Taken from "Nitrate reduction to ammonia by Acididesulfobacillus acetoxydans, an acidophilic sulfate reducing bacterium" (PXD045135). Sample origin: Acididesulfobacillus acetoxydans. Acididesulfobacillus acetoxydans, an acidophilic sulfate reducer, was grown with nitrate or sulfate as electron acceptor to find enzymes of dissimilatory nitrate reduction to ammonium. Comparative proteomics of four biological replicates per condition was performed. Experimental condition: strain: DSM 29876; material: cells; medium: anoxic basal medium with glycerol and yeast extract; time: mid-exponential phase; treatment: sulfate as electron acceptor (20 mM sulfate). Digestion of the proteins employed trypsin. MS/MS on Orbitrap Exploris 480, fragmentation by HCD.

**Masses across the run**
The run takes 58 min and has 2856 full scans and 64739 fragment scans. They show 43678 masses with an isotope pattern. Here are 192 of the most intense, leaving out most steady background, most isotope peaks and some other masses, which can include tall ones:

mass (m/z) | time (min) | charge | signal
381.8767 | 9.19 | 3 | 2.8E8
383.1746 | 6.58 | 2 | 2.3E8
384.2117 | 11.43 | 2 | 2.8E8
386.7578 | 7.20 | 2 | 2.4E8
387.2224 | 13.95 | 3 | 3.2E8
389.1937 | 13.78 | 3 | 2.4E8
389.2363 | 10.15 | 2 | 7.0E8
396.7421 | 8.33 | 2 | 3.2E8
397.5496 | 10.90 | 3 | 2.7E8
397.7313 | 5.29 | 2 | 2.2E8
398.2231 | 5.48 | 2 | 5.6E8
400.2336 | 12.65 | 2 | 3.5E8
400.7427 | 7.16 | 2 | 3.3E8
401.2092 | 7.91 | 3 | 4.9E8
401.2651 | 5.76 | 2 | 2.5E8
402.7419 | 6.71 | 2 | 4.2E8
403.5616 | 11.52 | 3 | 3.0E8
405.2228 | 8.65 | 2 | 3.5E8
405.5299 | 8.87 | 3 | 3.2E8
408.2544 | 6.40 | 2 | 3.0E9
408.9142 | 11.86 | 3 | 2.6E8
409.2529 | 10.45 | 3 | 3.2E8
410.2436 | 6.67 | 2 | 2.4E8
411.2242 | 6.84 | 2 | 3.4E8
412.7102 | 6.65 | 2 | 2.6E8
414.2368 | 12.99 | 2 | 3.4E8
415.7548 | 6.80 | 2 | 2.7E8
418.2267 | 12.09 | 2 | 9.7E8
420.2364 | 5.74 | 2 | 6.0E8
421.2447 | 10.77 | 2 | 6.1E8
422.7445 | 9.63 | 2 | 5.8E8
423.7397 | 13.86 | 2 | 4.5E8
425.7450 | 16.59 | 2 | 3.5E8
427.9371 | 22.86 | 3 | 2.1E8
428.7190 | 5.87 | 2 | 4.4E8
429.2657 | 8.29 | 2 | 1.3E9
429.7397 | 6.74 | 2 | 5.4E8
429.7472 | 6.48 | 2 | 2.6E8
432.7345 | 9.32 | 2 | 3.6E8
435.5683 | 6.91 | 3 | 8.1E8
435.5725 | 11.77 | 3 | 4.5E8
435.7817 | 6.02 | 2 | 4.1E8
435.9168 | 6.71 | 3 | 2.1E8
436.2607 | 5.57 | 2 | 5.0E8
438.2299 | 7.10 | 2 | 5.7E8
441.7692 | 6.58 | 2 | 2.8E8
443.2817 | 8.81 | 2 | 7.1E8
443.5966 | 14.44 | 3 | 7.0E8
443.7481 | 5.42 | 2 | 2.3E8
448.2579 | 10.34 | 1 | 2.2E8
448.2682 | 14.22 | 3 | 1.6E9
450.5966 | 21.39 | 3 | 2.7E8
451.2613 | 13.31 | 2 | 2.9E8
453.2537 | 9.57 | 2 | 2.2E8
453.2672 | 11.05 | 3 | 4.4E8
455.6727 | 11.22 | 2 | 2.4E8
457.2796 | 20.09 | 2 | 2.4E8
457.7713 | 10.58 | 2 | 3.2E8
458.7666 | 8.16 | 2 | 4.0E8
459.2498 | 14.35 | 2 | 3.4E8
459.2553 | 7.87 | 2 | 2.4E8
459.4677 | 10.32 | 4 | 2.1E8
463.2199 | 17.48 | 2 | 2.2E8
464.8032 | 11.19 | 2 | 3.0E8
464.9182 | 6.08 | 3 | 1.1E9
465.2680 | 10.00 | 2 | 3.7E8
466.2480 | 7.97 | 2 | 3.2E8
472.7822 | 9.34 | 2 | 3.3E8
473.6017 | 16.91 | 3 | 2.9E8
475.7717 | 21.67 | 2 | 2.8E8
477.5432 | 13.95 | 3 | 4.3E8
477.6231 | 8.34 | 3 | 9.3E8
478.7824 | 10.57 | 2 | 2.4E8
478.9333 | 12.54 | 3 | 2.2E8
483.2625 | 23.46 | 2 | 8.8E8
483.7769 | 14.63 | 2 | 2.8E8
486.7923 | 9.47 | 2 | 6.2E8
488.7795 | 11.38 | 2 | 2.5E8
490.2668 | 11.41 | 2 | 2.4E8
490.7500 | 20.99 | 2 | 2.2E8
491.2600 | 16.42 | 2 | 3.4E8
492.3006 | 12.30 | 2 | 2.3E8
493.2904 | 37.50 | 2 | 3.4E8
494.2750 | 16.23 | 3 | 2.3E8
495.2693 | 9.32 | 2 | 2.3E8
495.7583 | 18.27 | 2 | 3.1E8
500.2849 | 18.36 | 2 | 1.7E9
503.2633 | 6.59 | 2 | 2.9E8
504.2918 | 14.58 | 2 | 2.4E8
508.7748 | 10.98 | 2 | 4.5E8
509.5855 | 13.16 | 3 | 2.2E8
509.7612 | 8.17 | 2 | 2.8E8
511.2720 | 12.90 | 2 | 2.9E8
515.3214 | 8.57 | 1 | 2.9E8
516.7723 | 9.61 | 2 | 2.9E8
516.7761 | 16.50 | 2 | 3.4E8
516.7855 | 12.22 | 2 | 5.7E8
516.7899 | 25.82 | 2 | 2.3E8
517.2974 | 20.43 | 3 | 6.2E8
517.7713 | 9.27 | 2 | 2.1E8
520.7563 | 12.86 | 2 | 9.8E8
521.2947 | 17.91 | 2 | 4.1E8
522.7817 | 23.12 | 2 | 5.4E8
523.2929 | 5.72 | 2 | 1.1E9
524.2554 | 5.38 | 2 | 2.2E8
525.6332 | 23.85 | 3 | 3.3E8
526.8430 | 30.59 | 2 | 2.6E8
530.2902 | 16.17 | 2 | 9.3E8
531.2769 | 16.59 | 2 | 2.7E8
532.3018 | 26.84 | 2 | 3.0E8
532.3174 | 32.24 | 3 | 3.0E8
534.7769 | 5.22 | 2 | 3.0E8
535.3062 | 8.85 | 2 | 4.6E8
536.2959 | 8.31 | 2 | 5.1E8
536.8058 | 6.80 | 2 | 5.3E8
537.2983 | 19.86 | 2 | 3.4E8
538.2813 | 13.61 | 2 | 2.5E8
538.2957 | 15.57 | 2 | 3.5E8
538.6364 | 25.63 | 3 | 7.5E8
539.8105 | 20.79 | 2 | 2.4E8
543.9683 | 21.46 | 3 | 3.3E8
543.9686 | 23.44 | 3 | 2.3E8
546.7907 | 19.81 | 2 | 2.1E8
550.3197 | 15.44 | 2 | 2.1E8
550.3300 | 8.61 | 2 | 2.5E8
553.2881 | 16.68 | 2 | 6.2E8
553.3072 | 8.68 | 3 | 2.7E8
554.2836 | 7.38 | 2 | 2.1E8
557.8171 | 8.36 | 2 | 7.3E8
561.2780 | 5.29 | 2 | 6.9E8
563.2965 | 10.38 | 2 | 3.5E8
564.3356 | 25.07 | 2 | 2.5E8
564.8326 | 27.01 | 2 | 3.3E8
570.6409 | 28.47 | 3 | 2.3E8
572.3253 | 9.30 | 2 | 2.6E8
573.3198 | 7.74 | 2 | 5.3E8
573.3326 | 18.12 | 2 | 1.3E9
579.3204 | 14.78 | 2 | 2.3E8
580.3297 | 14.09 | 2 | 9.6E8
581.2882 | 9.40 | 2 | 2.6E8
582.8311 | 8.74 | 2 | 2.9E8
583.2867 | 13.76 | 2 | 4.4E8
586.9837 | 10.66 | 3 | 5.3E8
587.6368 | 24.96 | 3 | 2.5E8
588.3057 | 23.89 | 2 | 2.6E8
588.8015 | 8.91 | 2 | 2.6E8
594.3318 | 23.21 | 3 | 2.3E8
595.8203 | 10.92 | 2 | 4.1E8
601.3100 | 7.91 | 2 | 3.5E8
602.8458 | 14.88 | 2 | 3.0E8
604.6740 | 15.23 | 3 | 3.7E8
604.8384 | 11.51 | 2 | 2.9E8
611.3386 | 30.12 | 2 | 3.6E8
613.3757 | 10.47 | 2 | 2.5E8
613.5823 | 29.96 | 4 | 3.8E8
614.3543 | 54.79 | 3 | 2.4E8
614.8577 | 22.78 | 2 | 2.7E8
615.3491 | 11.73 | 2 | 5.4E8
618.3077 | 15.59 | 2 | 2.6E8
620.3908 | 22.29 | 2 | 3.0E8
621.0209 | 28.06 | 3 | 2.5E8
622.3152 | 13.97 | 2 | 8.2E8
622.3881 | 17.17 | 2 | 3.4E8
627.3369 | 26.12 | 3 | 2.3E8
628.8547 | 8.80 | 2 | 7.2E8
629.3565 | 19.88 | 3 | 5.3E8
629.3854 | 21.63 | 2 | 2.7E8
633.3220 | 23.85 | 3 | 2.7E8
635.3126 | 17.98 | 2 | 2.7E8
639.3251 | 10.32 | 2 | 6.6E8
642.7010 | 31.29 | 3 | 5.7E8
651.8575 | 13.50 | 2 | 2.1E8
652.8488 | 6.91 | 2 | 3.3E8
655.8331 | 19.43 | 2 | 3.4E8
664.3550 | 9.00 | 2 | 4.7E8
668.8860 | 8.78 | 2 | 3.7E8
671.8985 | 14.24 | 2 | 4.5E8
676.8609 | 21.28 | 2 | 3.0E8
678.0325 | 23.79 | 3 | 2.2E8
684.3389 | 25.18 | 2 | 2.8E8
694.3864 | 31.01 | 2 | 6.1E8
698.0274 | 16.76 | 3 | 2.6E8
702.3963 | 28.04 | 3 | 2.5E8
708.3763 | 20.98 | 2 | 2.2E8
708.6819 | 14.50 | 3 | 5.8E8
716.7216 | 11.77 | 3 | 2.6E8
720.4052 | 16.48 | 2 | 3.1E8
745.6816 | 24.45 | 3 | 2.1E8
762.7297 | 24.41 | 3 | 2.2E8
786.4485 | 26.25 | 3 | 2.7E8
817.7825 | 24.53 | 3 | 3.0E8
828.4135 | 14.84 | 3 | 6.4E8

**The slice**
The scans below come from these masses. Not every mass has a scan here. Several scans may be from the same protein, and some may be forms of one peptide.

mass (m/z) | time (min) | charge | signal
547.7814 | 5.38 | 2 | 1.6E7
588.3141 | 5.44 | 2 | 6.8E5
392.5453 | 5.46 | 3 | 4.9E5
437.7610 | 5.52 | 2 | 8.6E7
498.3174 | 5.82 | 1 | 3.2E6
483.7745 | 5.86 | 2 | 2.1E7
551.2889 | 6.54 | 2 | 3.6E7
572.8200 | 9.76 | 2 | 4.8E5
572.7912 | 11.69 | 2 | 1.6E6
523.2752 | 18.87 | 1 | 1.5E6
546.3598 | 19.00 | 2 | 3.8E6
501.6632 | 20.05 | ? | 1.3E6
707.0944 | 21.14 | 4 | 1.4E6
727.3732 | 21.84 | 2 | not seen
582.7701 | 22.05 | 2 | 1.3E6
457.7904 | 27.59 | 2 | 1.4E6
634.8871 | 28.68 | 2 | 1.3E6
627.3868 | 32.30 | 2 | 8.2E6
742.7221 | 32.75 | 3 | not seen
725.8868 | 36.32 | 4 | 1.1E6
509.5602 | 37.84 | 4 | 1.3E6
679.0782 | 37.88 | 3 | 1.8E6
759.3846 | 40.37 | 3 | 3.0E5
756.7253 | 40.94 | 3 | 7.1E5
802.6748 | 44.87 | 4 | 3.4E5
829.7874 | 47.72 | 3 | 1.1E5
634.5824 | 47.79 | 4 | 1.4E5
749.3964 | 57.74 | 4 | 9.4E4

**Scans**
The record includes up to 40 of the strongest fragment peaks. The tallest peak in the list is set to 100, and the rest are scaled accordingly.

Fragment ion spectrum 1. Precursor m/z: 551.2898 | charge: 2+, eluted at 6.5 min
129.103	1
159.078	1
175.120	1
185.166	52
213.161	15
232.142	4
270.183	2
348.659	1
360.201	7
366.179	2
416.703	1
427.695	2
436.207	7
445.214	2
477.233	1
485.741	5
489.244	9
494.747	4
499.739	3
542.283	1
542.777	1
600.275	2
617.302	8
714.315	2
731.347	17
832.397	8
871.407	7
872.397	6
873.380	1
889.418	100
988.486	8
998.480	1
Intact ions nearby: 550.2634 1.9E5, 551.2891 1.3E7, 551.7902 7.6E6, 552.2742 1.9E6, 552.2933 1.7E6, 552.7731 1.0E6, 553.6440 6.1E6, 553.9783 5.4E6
Peptide: LVGTNQEQGR, 99%
From: Succinate--CoA ligase [ADP-forming] subunit beta (sucC, A0A8S0WFY4)
Ion assignments:
129.103	1	unknown
159.078	1	GT internal
175.120	1	y1
185.166	52	a2
213.161	15	b2
232.142	4	y2
270.183	2	b3
348.659	1	unknown
360.201	7	y3
366.179	2	y6 2+
416.703	1	y7 2+
427.695	2	unknown
436.207	7	y8-H2O 2+
445.214	2	y8 2+
477.233	1	unknown
485.741	5	y9-H2O 2+
489.244	9	y4
494.747	4	y9 2+
499.739	3	unknown
542.283	1	precursor-H2O 2+
542.777	1	precursor-NH3 2+
600.275	2	y5-NH3
617.302	8	y5
714.315	2	y6-NH3
731.347	17	y6
832.397	8	y7
871.407	7	y8-H2O
872.397	6	y8-NH3
873.380	1	unknown
889.418	100	y8
988.486	8	y9
998.480	1	unknown

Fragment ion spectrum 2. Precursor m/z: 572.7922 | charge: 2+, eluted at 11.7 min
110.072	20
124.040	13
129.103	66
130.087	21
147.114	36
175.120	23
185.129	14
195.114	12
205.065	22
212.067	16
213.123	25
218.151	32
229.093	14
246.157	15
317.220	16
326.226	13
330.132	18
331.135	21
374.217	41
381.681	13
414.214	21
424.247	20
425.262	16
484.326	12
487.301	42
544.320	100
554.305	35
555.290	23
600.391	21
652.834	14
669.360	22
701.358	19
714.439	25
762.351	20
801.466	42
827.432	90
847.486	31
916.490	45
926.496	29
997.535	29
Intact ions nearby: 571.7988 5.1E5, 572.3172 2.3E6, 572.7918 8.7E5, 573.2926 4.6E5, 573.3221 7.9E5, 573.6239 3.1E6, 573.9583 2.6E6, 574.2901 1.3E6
Peptide: NNDSNLIQAR, 99%
From: Uncharacterized protein (DEACI_1047, A0A8S0WM92)
Ion assignments:
110.072	20	unknown
124.040	13	unknown
129.103	66	unknown
130.087	21	unknown
147.114	36	unknown
175.120	23	y1
185.129	14	unknown
195.114	12	unknown
205.065	22	unknown
212.067	16	b2-NH3
213.123	25	unknown
218.151	32	unknown
229.093	14	b2
246.157	15	y2
317.220	16	unknown
326.226	13	unknown
330.132	18	unknown
331.135	21	unknown
374.217	41	y3
381.681	13	unknown
414.214	21	unknown
424.247	20	unknown
425.262	16	unknown
484.326	12	unknown
487.301	42	y4
544.320	100	unknown
554.305	35	unknown
555.290	23	unknown
600.391	21	y5
652.834	14	unknown
669.360	22	unknown
701.358	19	unknown
714.439	25	y6
762.351	20	unknown
801.466	42	y7
827.432	90	unknown
847.486	31	unknown
916.490	45	y8
926.496	29	unknown
997.535	29	unknown
Probable second peptide in the scan: IAREIEDVAK, charge 2, m/z 572.33; its peaks: 147.114 -> y1, 185.129 -> b2, 218.151 -> y2, 317.220 -> y3, 827.432 -> b7, 926.496 -> b8, 997.535 -> b9

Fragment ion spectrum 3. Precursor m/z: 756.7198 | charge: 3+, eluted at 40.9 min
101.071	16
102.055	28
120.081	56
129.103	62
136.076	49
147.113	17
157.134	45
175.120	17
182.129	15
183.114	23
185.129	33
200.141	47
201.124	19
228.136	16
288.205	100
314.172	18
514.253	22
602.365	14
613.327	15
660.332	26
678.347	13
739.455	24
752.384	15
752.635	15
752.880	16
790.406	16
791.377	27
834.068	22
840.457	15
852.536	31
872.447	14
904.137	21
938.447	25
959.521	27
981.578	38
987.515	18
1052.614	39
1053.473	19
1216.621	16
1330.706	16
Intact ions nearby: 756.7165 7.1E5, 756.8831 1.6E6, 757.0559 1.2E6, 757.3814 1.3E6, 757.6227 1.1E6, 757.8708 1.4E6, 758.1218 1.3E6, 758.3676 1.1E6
Peptide: AILREVGIEAYDFMQDAAQK, 99%
From: Succinate--CoA ligase [ADP-forming] subunit beta (sucC, A0A8S0WFY4)
Ion assignments:
101.071	16	imm Q
102.055	28	imm E
120.081	56	imm F
129.103	62	y1-H2O
136.076	49	imm Y
147.113	17	y1
157.134	45	a2
175.120	17	unknown
182.129	15	unknown
183.114	23	unknown
185.129	33	b2
200.141	47	unknown
201.124	19	unknown
228.136	16	unknown
288.205	100	unknown
314.172	18	IEA internal
514.253	22	unknown
602.365	14	unknown
613.327	15	unknown
660.332	26	y6
678.347	13	unknown
739.455	24	b7
752.384	15	unknown
752.635	15	unknown
752.880	16	unknown
790.406	16	unknown
791.377	27	y7
834.068	22	unknown
840.457	15	unknown
852.536	31	b8
872.447	14	unknown
904.137	21	unknown
938.447	25	y8
959.521	27	unknown
981.578	38	b9
987.515	18	unknown
1052.614	39	b10
1053.473	19	y9
1216.621	16	unknown
1330.706	16	b12

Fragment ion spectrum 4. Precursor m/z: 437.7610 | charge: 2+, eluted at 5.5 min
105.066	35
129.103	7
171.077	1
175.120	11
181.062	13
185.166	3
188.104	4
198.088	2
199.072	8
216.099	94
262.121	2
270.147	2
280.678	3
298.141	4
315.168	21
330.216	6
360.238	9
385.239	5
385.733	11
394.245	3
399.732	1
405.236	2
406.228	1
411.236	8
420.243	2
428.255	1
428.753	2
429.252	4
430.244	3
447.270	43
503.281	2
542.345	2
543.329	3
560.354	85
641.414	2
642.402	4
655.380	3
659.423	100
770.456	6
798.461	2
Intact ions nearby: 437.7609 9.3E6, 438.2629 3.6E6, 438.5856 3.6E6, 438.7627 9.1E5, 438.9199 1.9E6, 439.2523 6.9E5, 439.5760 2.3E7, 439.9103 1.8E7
Peptide: SQVLSGKR, 99%
From: Succinate--CoA ligase [ADP-forming] subunit beta (sucC, A0A8S0WFY4)
Ion assignments:
105.066	35	unknown
129.103	7	unknown
171.077	1	unknown
175.120	11	y1
181.062	13	unknown
185.166	3	unknown
188.104	4	a2
198.088	2	b2-H2O
199.072	8	b2-NH3
216.099	94	b2
262.121	2	unknown
270.147	2	unknown
280.678	3	y5 2+
298.141	4	b3-NH3
315.168	21	b3
330.216	6	y6 2+
360.238	9	y3
385.239	5	y7-H2O 2+
385.733	11	y7-NH3 2+
394.245	3	y7 2+
399.732	1	unknown
405.236	2	unknown
406.228	1	unknown
411.236	8	unknown
420.243	2	unknown
428.255	1	b4
428.753	2	precursor-H2O 2+
429.252	4	precursor-NH3 2+
430.244	3	y4-NH3
447.270	43	y4
503.281	2	unknown
542.345	2	y5-H2O
543.329	3	y5-NH3
560.354	85	y5
641.414	2	y6-H2O
642.402	4	y6-NH3
655.380	3	unknown
659.423	100	y6
770.456	6	y7-NH3
798.461	2	unknown

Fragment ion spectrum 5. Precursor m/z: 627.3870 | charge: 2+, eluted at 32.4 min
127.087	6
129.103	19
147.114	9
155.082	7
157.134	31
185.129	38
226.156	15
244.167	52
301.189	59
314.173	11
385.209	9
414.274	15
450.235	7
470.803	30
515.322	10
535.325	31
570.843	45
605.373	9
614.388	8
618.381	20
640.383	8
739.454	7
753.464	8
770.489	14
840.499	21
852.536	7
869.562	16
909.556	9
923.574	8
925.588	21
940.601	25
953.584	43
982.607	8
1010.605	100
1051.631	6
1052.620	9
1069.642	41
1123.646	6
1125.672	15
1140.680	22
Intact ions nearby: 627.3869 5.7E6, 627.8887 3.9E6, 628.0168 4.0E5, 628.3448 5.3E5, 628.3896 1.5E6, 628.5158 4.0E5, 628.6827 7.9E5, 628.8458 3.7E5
Peptide: ALELILSRNPK, 70%; else LAELILSRNPK, 20%
The peaks leave doubt about the order of one residue pair.
From: Succinate--CoA ligase [ADP-forming] subunit beta (sucC, A0A8S0WFY4), if the peptide is right
Ion assignments, taking the likeliest candidate:
127.087	6	unknown
129.103	19	y1-H2O
147.114	9	y1
155.082	7	unknown
157.134	31	a2
185.129	38	b2
226.156	15	y2-H2O
244.167	52	y2
301.189	59	unknown
314.173	11	b3
385.209	9	unknown
414.274	15	unknown
450.235	7	unknown
470.803	30	y8 2+
515.322	10	unknown
535.325	31	y9 2+
570.843	45	unknown
605.373	9	unknown
614.388	8	unknown
618.381	20	precursor-H2O 2+
640.383	8	unknown
739.454	7	unknown
753.464	8	unknown
770.489	14	unknown
840.499	21	unknown
852.536	7	unknown
869.562	16	unknown
909.556	9	unknown
923.574	8	y8-NH3
925.588	21	unknown
940.601	25	y8
953.584	43	unknown
982.607	8	a9
1010.605	100	b9
1051.631	6	y9-H2O
1052.620	9	y9-NH3
1069.642	41	y9
1123.646	6	unknown
1125.672	15	unknown
1140.680	22	unknown

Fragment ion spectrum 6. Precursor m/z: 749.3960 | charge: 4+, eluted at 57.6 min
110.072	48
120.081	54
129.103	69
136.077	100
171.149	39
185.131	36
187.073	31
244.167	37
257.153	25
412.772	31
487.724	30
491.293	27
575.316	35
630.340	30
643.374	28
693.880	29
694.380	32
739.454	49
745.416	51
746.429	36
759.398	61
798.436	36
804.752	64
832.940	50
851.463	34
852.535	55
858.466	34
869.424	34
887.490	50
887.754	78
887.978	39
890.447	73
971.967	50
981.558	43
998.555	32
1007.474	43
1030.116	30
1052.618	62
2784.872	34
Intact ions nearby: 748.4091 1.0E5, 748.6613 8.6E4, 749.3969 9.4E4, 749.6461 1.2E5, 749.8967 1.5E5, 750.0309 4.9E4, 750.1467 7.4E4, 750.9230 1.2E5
Relative to scan 3, the neutral mass is about 726.42 Da heavier. Shared peaks include that scan's b2, b7, b8, b9 and b10.
Peptide: AILREVGIEAYDFMQDAAQKAVELARS, 90%
From: Succinate--CoA ligase [ADP-forming] subunit beta (sucC, A0A8S0WFY4)
Ion assignments:
110.072	48	unknown
120.081	54	imm F
129.103	69	unknown
136.077	100	imm Y
171.149	39	unknown
185.131	36	b2
187.073	31	DA internal
244.167	37	unknown
257.153	25	unknown
412.772	31	unknown
487.724	30	unknown
491.293	27	b9 2+
575.316	35	y5
630.340	30	unknown
643.374	28	unknown
693.880	29	y13 2+
694.380	32	y13 2+ 13C
739.454	49	b7
745.416	51	y7
746.429	36	unknown
759.398	61	y14 2+
798.436	36	unknown
804.752	64	y22 3+
832.940	50	y15 2+
851.463	34	unknown
852.535	55	b8
858.466	34	unknown
869.424	34	unknown
887.490	50	unknown
887.754	78	unknown
887.978	39	unknown
890.447	73	y16 2+
971.967	50	y17 2+
981.558	43	b9
998.555	32	unknown
1007.474	43	y18 2+
1030.116	30	unknown
1052.618	62	b10
2784.872	34	unknown

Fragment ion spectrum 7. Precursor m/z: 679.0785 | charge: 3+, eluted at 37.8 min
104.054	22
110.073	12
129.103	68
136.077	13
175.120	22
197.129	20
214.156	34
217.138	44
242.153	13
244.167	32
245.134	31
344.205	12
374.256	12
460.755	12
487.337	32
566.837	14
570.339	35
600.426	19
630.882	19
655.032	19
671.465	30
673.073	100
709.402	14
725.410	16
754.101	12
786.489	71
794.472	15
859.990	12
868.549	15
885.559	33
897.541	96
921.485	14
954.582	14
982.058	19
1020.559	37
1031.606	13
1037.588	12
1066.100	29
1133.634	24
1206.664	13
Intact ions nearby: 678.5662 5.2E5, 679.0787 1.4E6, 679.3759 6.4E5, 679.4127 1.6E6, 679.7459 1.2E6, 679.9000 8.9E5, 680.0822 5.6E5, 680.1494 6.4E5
Peptide: QLSQLRPDVLVDAILAKR, 99%
From: Selenium-dependent molybdenum hydroxylase system protein, YqeB (DEACI_0991, A0A8S0W765)
Ion assignments:
104.054	22	unknown
110.073	12	unknown
129.103	68	unknown
136.077	13	unknown
175.120	22	y1
197.129	20	unknown
214.156	34	a2
217.138	44	unknown
242.153	13	b2
244.167	32	unknown
245.134	31	unknown
344.205	12	unknown
374.256	12	y3
460.755	12	b8-H2O 2+
487.337	32	y4
566.837	14	b10-H2O 2+
570.339	35	b5
600.426	19	y5
630.882	19	unknown
655.032	19	unknown
671.465	30	y6
673.073	100	precursor-H2O 3+
709.402	14	b6-NH3
725.410	16	unknown
754.101	12	unknown
786.489	71	y7
794.472	15	unknown
859.990	12	unknown
868.549	15	y8-NH3
885.559	33	y8
897.541	96	y16 2+
921.485	14	b8-NH3
954.582	14	unknown
982.058	19	unknown
1020.559	37	b9-NH3
1031.606	13	unknown
1037.588	12	b9
1066.100	29	unknown
1133.634	24	b10-NH3
1206.664	13	unknown

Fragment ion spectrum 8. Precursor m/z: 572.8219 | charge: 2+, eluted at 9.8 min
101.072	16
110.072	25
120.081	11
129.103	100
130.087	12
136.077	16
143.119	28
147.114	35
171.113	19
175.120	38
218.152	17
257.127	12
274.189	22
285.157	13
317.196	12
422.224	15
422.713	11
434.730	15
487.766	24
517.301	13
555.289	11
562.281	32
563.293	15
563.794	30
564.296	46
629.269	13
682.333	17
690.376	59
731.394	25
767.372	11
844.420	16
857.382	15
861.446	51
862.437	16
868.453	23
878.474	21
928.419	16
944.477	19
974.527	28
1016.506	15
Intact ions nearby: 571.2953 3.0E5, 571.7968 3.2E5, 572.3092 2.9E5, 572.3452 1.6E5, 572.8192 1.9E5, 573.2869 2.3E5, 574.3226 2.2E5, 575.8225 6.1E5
Peptide: not identified

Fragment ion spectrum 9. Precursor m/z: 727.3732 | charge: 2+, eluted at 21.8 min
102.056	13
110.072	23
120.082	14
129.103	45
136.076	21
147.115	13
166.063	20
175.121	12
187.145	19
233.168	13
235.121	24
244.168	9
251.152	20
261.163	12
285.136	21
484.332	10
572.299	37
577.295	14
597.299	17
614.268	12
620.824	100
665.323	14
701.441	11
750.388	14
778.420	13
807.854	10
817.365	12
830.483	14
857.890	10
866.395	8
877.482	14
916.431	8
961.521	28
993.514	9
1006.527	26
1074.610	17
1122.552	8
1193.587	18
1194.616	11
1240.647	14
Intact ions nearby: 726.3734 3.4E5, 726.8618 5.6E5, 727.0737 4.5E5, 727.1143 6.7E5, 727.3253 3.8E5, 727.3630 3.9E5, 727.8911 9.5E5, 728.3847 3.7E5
Peptide: FLAEDKGEIFER, 90%
From: O-antigen ligase like membrane protein (DEACI_0258, A0A8S0WDW8)
Ion assignments:
102.056	13	imm E
110.072	23	unknown
120.082	14	imm F
129.103	45	unknown
136.076	21	unknown
147.115	13	unknown
166.063	20	unknown
175.121	12	y1
187.145	19	unknown
233.168	13	a2
235.121	24	unknown
244.168	9	unknown
251.152	20	unknown
261.163	12	b2
285.136	21	unknown
484.332	10	unknown
572.299	37	unknown
577.295	14	unknown
597.299	17	y10 2+
614.268	12	unknown
620.824	100	unknown
665.323	14	unknown
701.441	11	unknown
750.388	14	y6
778.420	13	unknown
807.854	10	unknown
817.365	12	unknown
830.483	14	unknown
857.890	10	unknown
866.395	8	unknown
877.482	14	unknown
916.431	8	unknown
961.521	28	unknown
993.514	9	y8
1006.527	26	unknown
1074.610	17	unknown
1122.552	8	y9
1193.587	18	y10
1194.616	11	unknown
1240.647	14	unknown

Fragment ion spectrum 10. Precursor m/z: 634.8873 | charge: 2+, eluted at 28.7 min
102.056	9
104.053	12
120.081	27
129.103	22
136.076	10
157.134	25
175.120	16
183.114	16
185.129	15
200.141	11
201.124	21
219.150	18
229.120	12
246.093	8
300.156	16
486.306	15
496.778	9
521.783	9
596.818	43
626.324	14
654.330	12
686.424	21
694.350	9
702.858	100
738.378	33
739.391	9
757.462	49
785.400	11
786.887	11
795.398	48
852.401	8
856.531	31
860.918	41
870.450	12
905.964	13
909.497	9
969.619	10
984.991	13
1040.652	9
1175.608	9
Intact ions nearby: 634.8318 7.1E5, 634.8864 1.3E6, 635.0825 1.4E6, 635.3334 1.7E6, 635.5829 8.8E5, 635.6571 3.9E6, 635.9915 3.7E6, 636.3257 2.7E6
Peptide: EVALVASIPITR, 99%
From: Cell division topological specificity factor (minE, A0A8S0WDP8)
Ion assignments:
102.056	9	a1
104.053	12	unknown
120.081	27	unknown
129.103	22	unknown
136.076	10	unknown
157.134	25	unknown
175.120	16	y1
183.114	16	unknown
185.129	15	unknown
200.141	11	unknown
201.124	21	a2
219.150	18	unknown
229.120	12	b2
246.093	8	unknown
300.156	16	b3
486.306	15	y4
496.778	9	unknown
521.783	9	unknown
596.818	43	unknown
626.324	14	unknown
654.330	12	unknown
686.424	21	y6
694.350	9	unknown
702.858	100	unknown
738.378	33	unknown
739.391	9	unknown
757.462	49	y7
785.400	11	unknown
786.887	11	unknown
795.398	48	unknown
852.401	8	unknown
856.531	31	y8
860.918	41	unknown
870.450	12	unknown
905.964	13	unknown
909.497	9	unknown
969.619	10	y9
984.991	13	unknown
1040.652	9	y10
1175.608	9	unknown

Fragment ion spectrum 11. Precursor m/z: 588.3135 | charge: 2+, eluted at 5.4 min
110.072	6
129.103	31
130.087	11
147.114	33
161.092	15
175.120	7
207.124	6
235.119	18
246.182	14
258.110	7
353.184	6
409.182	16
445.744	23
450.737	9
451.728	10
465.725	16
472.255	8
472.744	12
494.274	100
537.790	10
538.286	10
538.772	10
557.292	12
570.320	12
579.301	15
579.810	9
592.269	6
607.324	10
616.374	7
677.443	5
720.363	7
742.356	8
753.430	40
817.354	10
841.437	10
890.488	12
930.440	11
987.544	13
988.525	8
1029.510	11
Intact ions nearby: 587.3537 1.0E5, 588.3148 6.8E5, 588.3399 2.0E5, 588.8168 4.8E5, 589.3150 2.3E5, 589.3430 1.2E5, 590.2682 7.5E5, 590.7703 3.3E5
Peptide: TSPHHQELVK, 99%
From: Succinate--CoA ligase [ADP-forming] subunit beta (sucC, A0A8S0WFY4)
Ion assignments:
110.072	6	imm H
129.103	31	y1-H2O
130.087	11	y1-NH3
147.114	33	y1
161.092	15	a2
175.120	7	unknown
207.124	6	PH-CO internal
235.119	18	PH internal
246.182	14	y2
258.110	7	QE internal
353.184	6	unknown
409.182	16	b7 2+
445.744	23	y7 2+
450.737	9	unknown
451.728	10	unknown
465.725	16	b8 2+
472.255	8	unknown
472.744	12	unknown
494.274	100	y8 2+
537.790	10	y9 2+
538.286	10	y9 2+ 13C
538.772	10	unknown
557.292	12	unknown
570.320	12	unknown
579.301	15	precursor-H2O 2+
579.810	9	unknown
592.269	6	unknown
607.324	10	unknown
616.374	7	y5
677.443	5	unknown
720.363	7	unknown
742.356	8	unknown
753.430	40	y6
817.354	10	b7
841.437	10	unknown
890.488	12	y7
930.440	11	b8
987.544	13	y8
988.525	8	unknown
1029.510	11	b9

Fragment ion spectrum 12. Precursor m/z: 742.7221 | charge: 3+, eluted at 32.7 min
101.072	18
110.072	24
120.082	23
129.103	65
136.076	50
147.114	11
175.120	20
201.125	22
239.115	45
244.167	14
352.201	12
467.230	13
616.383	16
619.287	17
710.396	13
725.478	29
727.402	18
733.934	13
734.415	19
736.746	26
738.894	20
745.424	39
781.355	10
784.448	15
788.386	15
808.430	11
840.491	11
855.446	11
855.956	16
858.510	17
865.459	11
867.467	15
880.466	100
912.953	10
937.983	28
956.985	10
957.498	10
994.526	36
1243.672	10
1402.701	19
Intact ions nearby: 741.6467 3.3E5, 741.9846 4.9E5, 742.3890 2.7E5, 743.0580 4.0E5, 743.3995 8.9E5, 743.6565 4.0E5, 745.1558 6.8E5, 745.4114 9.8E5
Peptide: THIDPELGMQDFIAREVVR, 90%
From: Succinate--CoA ligase [ADP-forming] subunit beta (sucC, A0A8S0WFY4)
Ion assignments:
101.072	18	imm Q
110.072	24	imm H
120.082	23	imm F
129.103	65	unknown
136.076	50	unknown
147.114	11	unknown
175.120	20	y1
201.125	22	unknown
239.115	45	b2
244.167	14	unknown
352.201	12	b3
467.230	13	b4
616.383	16	unknown
619.287	17	b11 2+
710.396	13	unknown
725.478	29	unknown
727.402	18	unknown
733.934	13	unknown
734.415	19	unknown
736.746	26	unknown
738.894	20	unknown
745.424	39	unknown
781.355	10	unknown
784.448	15	unknown
788.386	15	unknown
808.430	11	unknown
840.491	11	unknown
855.446	11	unknown
855.956	16	unknown
858.510	17	unknown
865.459	11	unknown
867.467	15	unknown
880.466	100	y15 2+
912.953	10	unknown
937.983	28	y16 2+
956.985	10	unknown
957.498	10	unknown
994.526	36	y17 2+
1243.672	10	unknown
1402.701	19	unknown

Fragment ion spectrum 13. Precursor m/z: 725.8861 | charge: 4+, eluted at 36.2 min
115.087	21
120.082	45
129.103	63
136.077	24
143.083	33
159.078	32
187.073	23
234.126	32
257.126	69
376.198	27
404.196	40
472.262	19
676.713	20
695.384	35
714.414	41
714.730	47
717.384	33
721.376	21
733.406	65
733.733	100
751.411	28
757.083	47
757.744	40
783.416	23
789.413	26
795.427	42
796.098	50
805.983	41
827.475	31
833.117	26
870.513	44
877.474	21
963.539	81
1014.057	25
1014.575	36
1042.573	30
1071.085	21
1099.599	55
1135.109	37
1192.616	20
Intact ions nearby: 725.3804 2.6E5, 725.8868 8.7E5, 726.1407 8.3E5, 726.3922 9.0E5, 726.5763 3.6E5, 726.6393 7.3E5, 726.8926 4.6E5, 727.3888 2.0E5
Peptide: AANFLDAGGGTGEEGTAKALELILSRNPK, 90%
From: Succinate--CoA ligase [ADP-forming] subunit beta (sucC, A0A8S0WFY4)
Ion assignments:
115.087	21	a2
120.082	45	imm F
129.103	63	y1-H2O
136.077	24	unknown
143.083	33	b2
159.078	32	GT internal
187.073	23	DA internal
234.126	32	unknown
257.126	69	b3
376.198	27	a4
404.196	40	b4
472.262	19	unknown
676.713	20	unknown
695.384	35	y20 3+
714.414	41	y6
714.730	47	unknown
717.384	33	unknown
721.376	21	precursor-H2O 4+
733.406	65	y22 3+
733.733	100	unknown
751.411	28	unknown
757.083	47	y23 3+
757.744	40	unknown
783.416	23	unknown
789.413	26	unknown
795.427	42	y24 3+
796.098	50	unknown
805.983	41	y15 2+
827.475	31	unknown
833.117	26	y25 3+
870.513	44	y16 2+
877.474	21	unknown
963.539	81	y18 2+
1014.057	25	y19 2+
1014.575	36	unknown
1042.573	30	y20 2+
1071.085	21	y21 2+
1099.599	55	y22 2+
1135.109	37	y23 2+
1192.616	20	y24 2+

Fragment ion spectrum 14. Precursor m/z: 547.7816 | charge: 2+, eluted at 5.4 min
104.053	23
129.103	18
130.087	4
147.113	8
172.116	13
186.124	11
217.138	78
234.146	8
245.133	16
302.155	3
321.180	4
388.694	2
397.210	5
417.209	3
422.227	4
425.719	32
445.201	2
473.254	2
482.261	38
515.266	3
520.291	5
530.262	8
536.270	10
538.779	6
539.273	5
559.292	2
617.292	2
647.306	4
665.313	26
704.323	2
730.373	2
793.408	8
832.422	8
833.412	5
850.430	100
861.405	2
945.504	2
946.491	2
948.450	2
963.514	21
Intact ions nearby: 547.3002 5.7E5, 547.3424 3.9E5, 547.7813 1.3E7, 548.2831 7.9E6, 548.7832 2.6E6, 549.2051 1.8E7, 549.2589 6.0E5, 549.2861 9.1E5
Peptide: MLGKENTSSK, 99%
From: Cell division topological specificity factor (minE, A0A8S0WDP8)
Ion assignments:
104.053	23	imm M
129.103	18	y1-H2O
130.087	4	y1-NH3
147.113	8	y1
172.116	13	unknown
186.124	11	GK internal
217.138	78	a2
234.146	8	y2
245.133	16	b2
302.155	3	b3
321.180	4	y3
388.694	2	y7-NH3 2+
397.210	5	y7 2+
417.209	3	y8-NH3 2+
422.227	4	y4
425.719	32	y8 2+
445.201	2	unknown
473.254	2	y9-H2O 2+
482.261	38	y9 2+
515.266	3	unknown
520.291	5	unknown
530.262	8	unknown
536.270	10	y5
538.779	6	precursor-H2O 2+
539.273	5	precursor-NH3 2+
559.292	2	b5
617.292	2	unknown
647.306	4	y6-H2O
665.313	26	y6
704.323	2	unknown
730.373	2	unknown
793.408	8	y7
832.422	8	y8-H2O
833.412	5	unknown
850.430	100	y8
861.405	2	unknown
945.504	2	y9-H2O
946.491	2	y9-NH3
948.450	2	b9
963.514	21	y9

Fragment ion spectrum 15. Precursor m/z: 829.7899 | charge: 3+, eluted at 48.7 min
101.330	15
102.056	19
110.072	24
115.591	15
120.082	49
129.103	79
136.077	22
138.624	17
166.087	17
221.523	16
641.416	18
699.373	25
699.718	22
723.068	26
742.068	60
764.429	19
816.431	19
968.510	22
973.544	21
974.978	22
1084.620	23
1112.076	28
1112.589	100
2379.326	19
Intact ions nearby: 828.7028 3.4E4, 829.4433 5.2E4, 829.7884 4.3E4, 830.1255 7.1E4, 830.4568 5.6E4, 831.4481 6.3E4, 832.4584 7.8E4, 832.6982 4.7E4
Peptide: none found

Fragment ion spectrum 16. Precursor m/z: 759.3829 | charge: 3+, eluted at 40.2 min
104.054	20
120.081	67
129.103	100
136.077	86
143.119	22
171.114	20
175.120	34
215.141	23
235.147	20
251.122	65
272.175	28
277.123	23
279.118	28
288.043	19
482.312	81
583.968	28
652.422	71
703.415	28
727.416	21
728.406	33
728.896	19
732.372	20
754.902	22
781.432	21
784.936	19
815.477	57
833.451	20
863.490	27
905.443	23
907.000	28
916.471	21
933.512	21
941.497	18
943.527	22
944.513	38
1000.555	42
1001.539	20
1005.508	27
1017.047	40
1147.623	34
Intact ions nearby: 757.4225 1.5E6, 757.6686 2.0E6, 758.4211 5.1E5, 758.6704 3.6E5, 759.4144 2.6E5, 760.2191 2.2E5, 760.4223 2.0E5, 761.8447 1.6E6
Peptide: MFEYMGKELFGQYGLPIPR, 99%
From: Succinate--CoA ligase [ADP-forming] subunit beta (sucC, A0A8S0WFY4)
Ion assignments:
104.054	20	imm M
120.081	67	imm F
129.103	100	unknown
136.077	86	imm Y
143.119	22	GL-CO internal
171.114	20	GL internal
175.120	34	y1
215.141	23	unknown
235.147	20	unknown
251.122	65	a2
272.175	28	y2
277.123	23	unknown
279.118	28	b2
288.043	19	unknown
482.312	81	y4
583.968	28	unknown
652.422	71	y6
703.415	28	unknown
727.416	21	unknown
728.406	33	unknown
728.896	19	unknown
732.372	20	unknown
754.902	22	unknown
781.432	21	unknown
784.936	19	unknown
815.477	57	y7
833.451	20	unknown
863.490	27	unknown
905.443	23	unknown
907.000	28	unknown
916.471	21	unknown
933.512	21	unknown
941.497	18	unknown
943.527	22	y8
944.513	38	unknown
1000.555	42	y9
1001.539	20	unknown
1005.508	27	unknown
1017.047	40	unknown
1147.623	34	y10

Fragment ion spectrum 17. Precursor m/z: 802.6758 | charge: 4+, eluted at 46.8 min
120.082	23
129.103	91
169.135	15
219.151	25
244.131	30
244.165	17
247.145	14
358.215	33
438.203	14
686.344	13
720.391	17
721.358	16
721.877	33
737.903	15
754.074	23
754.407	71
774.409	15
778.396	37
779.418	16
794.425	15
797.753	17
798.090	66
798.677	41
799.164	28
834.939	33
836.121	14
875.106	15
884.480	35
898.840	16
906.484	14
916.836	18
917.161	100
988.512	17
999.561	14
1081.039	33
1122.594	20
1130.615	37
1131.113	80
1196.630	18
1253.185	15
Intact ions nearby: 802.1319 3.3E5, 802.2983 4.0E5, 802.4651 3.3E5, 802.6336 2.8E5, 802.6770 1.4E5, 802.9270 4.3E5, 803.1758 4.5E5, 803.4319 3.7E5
Peptide: no confident match

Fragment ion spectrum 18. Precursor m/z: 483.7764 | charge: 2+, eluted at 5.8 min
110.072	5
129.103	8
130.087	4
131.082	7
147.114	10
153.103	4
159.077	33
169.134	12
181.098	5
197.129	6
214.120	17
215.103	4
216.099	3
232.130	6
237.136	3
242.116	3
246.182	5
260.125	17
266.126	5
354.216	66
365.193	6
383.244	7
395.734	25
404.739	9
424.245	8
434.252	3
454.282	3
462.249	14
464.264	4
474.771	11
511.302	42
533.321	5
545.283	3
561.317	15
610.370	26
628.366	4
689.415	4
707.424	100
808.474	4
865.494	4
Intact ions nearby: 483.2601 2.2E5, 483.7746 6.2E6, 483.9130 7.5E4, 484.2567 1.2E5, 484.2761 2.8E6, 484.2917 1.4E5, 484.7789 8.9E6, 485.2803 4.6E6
Peptide: TGTPVGAHVK, 99%
From: Selenium-dependent molybdenum hydroxylase system protein, YqeB (DEACI_0991, A0A8S0W765)
Ion assignments:
110.072	5	imm H
129.103	8	y1-H2O
130.087	4	y1-NH3
131.082	7	a2
147.114	10	y1
153.103	4	unknown
159.077	33	b2
169.134	12	PV-CO internal
181.098	5	unknown
197.129	6	PV internal
214.120	17	unknown
215.103	4	unknown
216.099	3	unknown
232.130	6	a3
237.136	3	HV internal
242.116	3	b3-H2O
246.182	5	y2
260.125	17	b3
266.126	5	GAH internal
354.216	66	y7 2+
365.193	6	VGAH internal
383.244	7	y3
395.734	25	y8-H2O 2+
404.739	9	y8 2+
424.245	8	y9-H2O 2+
434.252	3	unknown
454.282	3	y4
462.249	14	PVGAH internal
464.264	4	unknown
474.771	11	precursor-H2O 2+
511.302	42	y5
533.321	5	unknown
545.283	3	unknown
561.317	15	PVGAHV internal
610.370	26	y6
628.366	4	unknown
689.415	4	unknown
707.424	100	y7
808.474	4	y8
865.494	4	y9

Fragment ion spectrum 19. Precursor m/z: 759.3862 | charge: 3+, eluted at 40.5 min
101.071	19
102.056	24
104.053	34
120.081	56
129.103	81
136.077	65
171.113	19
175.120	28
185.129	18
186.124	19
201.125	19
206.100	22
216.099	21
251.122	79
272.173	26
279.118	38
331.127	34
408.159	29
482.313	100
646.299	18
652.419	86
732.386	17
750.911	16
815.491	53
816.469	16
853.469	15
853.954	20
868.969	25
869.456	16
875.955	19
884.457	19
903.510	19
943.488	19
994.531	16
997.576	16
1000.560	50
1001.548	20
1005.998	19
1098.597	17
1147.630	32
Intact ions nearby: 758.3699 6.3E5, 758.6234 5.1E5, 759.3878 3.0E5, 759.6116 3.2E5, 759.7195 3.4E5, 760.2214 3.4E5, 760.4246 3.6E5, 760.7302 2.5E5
Same precursor as scan 16 and at about the same time. The peaks in common include scan 16's b2, y1, y2, y4, y6, y7, y9 and y10.
Peptide: MFEYMGKELFGQYGLPIPR, 99%
From: Succinate--CoA ligase [ADP-forming] subunit beta (sucC, A0A8S0WFY4)
Ion assignments:
101.071	19	imm Q
102.056	24	imm E
104.053	34	imm M
120.081	56	imm F
129.103	81	unknown
136.077	65	imm Y
171.113	19	GL internal
175.120	28	y1
185.129	18	unknown
186.124	19	GK internal
201.125	19	unknown
206.100	22	unknown
216.099	21	unknown
251.122	79	a2
272.173	26	y2
279.118	38	b2
331.127	34	unknown
408.159	29	b3
482.313	100	y4
646.299	18	unknown
652.419	86	y6
732.386	17	unknown
750.911	16	y13-NH3 2+
815.491	53	y7
816.469	16	unknown
853.469	15	y15 2+
853.954	20	unknown
868.969	25	unknown
869.456	16	unknown
875.955	19	unknown
884.457	19	unknown
903.510	19	unknown
943.488	19	unknown
994.531	16	unknown
997.576	16	unknown
1000.560	50	y9
1001.548	20	unknown
1005.998	19	unknown
1098.597	17	unknown
1147.630	32	y10

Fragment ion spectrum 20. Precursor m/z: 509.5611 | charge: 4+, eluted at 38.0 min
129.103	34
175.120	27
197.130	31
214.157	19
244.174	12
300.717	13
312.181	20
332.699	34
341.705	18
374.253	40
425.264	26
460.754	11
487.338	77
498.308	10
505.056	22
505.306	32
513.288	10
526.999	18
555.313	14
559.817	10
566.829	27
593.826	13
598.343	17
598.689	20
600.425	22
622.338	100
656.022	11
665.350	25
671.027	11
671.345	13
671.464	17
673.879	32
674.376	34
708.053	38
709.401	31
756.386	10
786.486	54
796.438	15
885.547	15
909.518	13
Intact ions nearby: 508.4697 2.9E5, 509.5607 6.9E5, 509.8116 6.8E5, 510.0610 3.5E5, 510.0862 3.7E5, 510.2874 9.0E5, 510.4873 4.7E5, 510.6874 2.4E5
The same neutral mass as scan 7, at another charge and at about the same time. The peaks in common include that scan's y1, y3, y4, y5, y6, y7 and y8.
Peptide: QLSQLRPDVLVDAILAKR, 99%
From: Selenium-dependent molybdenum hydroxylase system protein, YqeB (DEACI_0991, A0A8S0W765)
Ion assignments:
129.103	34	unknown
175.120	27	y1
197.130	31	unknown
214.157	19	a2
244.174	12	y4 2+
300.717	13	y5 2+
312.181	20	unknown
332.699	34	unknown
341.705	18	unknown
374.253	40	y3
425.264	26	unknown
460.754	11	b8-H2O 2+
487.338	77	y4
498.308	10	unknown
505.056	22	precursor-H2O 4+
505.306	32	precursor-NH3 4+
513.288	10	unknown
526.999	18	y14 3+
555.313	14	unknown
559.817	10	unknown
566.829	27	b10-H2O 2+
593.826	13	unknown
598.343	17	unknown
598.689	20	y16 3+
600.425	22	y5
622.338	100	unknown
656.022	11	unknown
665.350	25	unknown
671.027	11	unknown
671.345	13	unknown
671.464	17	y6
673.879	32	b12-H2O 2+
674.376	34	b12-NH3 2+
708.053	38	unknown
709.401	31	b6-NH3
756.386	10	unknown
786.486	54	y7
796.438	15	unknown
885.547	15	y8
909.518	13	unknown

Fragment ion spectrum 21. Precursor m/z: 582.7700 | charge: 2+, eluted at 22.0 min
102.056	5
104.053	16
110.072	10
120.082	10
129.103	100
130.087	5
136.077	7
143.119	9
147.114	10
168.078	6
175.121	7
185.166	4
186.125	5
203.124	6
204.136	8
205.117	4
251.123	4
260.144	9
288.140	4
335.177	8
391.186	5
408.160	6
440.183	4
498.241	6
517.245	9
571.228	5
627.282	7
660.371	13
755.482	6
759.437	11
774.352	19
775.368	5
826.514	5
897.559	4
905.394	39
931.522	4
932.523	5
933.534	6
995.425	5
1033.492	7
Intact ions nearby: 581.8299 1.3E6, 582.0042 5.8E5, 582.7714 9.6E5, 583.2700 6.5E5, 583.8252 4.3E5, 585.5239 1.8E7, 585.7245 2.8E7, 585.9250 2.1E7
Peptide: MKMFEYMGK, 99%
From: Succinate--CoA ligase [ADP-forming] subunit beta (sucC, A0A8S0WFY4)
Ion assignments:
102.056	5	imm E
104.053	16	imm M
110.072	10	unknown
120.082	10	imm F
129.103	100	y1-H2O
130.087	5	y1-NH3
136.077	7	imm Y
143.119	9	unknown
147.114	10	y1
168.078	6	unknown
175.121	7	unknown
185.166	4	unknown
186.125	5	y2-H2O
203.124	6	unknown
204.136	8	y2
205.117	4	unknown
251.123	4	unknown
260.144	9	b2
288.140	4	unknown
335.177	8	y3
391.186	5	b3
408.160	6	MFE internal
440.183	4	FEY internal
498.241	6	y4
517.245	9	y8 2+
571.228	5	MFEY internal
627.282	7	y5
660.371	13	unknown
755.482	6	unknown
759.437	11	unknown
774.352	19	y6
775.368	5	unknown
826.514	5	unknown
897.559	4	unknown
905.394	39	y7
931.522	4	unknown
932.523	5	unknown
933.534	6	unknown
995.425	5	unknown
1033.492	7	y8

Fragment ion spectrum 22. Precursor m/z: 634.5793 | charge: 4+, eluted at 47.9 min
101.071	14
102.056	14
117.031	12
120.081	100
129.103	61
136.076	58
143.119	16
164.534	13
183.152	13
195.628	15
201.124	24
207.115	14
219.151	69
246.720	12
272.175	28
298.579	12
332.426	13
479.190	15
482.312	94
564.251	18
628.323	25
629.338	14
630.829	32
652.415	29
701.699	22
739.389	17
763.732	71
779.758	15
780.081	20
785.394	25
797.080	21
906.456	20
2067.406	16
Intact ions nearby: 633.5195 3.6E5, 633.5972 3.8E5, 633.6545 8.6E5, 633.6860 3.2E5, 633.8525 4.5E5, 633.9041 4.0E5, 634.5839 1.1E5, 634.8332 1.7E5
Relative to scan 19, the neutral mass is about 259.15 Da heavier. The peaks in common include scan 19's y2, y4 and y6.
Peptide: MKMFEYMGKELFGQYGLPIPR, 60%
From: Succinate--CoA ligase [ADP-forming] subunit beta (sucC, A0A8S0WFY4), if the peptide is right
Ion assignments:
101.071	14	imm Q
102.056	14	imm E
117.031	12	unknown
120.081	100	imm F
129.103	61	unknown
136.076	58	imm Y
143.119	16	unknown
164.534	13	unknown
183.152	13	unknown
195.628	15	unknown
201.124	24	unknown
207.115	14	unknown
219.151	69	unknown
246.720	12	unknown
272.175	28	y2
298.579	12	unknown
332.426	13	unknown
479.190	15	unknown
482.312	94	y4
564.251	18	unknown
628.323	25	unknown
629.338	14	unknown
630.829	32	unknown
652.415	29	y6
701.699	22	unknown
739.389	17	unknown
763.732	71	unknown
779.758	15	unknown
780.081	20	unknown
785.394	25	unknown
797.080	21	unknown
906.456	20	unknown
2067.406	16	unknown

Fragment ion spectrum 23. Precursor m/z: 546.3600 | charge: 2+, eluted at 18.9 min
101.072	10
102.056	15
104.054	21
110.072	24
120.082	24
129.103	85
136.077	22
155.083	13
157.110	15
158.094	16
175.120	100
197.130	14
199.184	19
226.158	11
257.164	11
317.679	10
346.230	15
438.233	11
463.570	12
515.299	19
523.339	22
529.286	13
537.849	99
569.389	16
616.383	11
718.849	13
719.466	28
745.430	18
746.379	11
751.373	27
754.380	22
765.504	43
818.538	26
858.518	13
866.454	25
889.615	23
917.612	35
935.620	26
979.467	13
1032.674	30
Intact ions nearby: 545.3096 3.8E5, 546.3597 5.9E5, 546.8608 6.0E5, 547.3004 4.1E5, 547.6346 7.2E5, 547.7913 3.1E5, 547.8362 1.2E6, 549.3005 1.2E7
Peptide: RGIPVPVVVR, 99%
From: Succinate--CoA ligase [ADP-forming] subunit beta (sucC, A0A8S0WFY4)
Ion assignments:
101.072	10	unknown
102.056	15	unknown
104.054	21	unknown
110.072	24	unknown
120.082	24	unknown
129.103	85	unknown
136.077	22	unknown
155.083	13	unknown
157.110	15	y1-H2O
158.094	16	y1-NH3
175.120	100	y1
197.130	14	unknown
199.184	19	unknown
226.158	11	unknown
257.164	11	y2-NH3
317.679	10	unknown
346.230	15	unknown
438.233	11	unknown
463.570	12	unknown
515.299	19	unknown
523.339	22	b5
529.286	13	unknown
537.849	99	precursor-NH3 2+
569.389	16	y5
616.383	11	unknown
718.849	13	unknown
719.466	28	b7
745.430	18	unknown
746.379	11	unknown
751.373	27	unknown
754.380	22	unknown
765.504	43	y7
818.538	26	b8
858.518	13	unknown
866.454	25	unknown
889.615	23	unknown
917.612	35	b9
935.620	26	y9
979.467	13	unknown
1032.674	30	unknown

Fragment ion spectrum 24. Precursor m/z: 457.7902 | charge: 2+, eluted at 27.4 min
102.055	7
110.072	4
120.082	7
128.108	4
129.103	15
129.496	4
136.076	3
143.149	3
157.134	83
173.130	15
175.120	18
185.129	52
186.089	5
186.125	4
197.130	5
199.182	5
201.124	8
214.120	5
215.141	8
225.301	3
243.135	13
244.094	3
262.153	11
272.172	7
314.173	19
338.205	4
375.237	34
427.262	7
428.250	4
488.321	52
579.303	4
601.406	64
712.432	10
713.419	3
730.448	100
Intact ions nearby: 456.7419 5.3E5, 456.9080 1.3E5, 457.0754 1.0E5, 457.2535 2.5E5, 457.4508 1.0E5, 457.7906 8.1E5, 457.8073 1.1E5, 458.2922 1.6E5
Peptide: ALELILSR, 99%
From: Succinate--CoA ligase [ADP-forming] subunit beta (sucC, A0A8S0WFY4)
Ion assignments:
102.055	7	imm E
110.072	4	unknown
120.082	7	unknown
128.108	4	unknown
129.103	15	unknown
129.496	4	unknown
136.076	3	unknown
143.149	3	unknown
157.134	83	a2
173.130	15	LS-CO internal
175.120	18	y1
185.129	52	b2
186.089	5	unknown
186.125	4	unknown
197.130	5	unknown
199.182	5	unknown
201.124	8	LS internal
214.120	5	unknown
215.141	8	LE-CO internal
225.301	3	unknown
243.135	13	LE internal
244.094	3	unknown
262.153	11	y2
272.172	7	unknown
314.173	19	b3
338.205	4	unknown
375.237	34	y3
427.262	7	b4
428.250	4	unknown
488.321	52	y4
579.303	4	unknown
601.406	64	y5
712.432	10	y6-H2O
713.419	3	y6-NH3
730.448	100	y6

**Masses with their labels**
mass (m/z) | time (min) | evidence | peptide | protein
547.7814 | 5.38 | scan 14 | MLGKENTSSK | minE
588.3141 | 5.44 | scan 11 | TSPHHQELVK | sucC
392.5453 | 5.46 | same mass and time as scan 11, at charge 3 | TSPHHQELVK | sucC
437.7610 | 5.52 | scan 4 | SQVLSGKR | sucC
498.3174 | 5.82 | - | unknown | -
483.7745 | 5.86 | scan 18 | TGTPVGAHVK | Selenium-dependent molybdenum hydroxylase system protein, YqeB (A0A8S0W765)
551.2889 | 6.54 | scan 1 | LVGTNQEQGR | sucC
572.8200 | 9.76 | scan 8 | unknown | -
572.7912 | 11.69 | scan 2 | NNDSNLIQAR | Uncharacterized protein (A0A8S0WM92)
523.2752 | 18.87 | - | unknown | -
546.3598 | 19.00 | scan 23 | RGIPVPVVVR | sucC
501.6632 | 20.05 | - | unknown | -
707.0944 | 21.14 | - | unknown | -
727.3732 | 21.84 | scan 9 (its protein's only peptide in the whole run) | FLAEDKGEIFER | O-antigen ligase like membrane protein (A0A8S0WDW8) (rests on one peptide)
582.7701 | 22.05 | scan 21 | MKMFEYMGK | sucC
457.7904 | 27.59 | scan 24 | ALELILSR | sucC
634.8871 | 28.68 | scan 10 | EVALVASIPITR | minE
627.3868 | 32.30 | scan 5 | ALELILSRNPK (uncertain) | sucC, if the peptide is right
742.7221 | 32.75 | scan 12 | THIDPELGMQDFIAREVVR | sucC
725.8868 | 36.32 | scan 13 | AANFLDAGGGTGEEGTAKALELILSRNPK | sucC
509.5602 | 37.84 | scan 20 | QLSQLRPDVLVDAILAKR | Selenium-dependent molybdenum hydroxylase system protein, YqeB (A0A8S0W765)
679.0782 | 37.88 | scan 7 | QLSQLRPDVLVDAILAKR | Selenium-dependent molybdenum hydroxylase system protein, YqeB (A0A8S0W765)
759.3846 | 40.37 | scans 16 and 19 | MFEYMGKELFGQYGLPIPR | sucC
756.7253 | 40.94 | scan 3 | AILREVGIEAYDFMQDAAQK | sucC
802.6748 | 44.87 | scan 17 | unknown | -
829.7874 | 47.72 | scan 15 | unknown | -
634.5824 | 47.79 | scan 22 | MKMFEYMGKELFGQYGLPIPR (uncertain) | sucC, if the peptide is right
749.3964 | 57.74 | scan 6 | AILREVGIEAYDFMQDAAQKAVELARS | sucC

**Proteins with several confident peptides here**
- Scans 1, 3, 4, 6, 11, 12, 13, 16, 19, 21, 23 and 24: 11 peptides of Succinate--CoA ligase [ADP-forming] subunit beta (sucC, A0A8S0WFY4). These scans cover residues 1-21, 46-53, 136-154, 161-170, 270-298 and 325-371 of its 371 residues. Scans 5 and 22 may belong here too.
- Scans 7, 18 and 20: 2 peptides of Selenium-dependent molybdenum hydroxylase system protein, YqeB (DEACI_0991, A0A8S0W765). These scans cover residues 349-366 and 481-490 of its 530 residues.
- Scans 10 and 14: 2 peptides of Cell division topological specificity factor (minE, A0A8S0WDP8). These scans cover residues 10-19 and 74-85 of its 94 residues.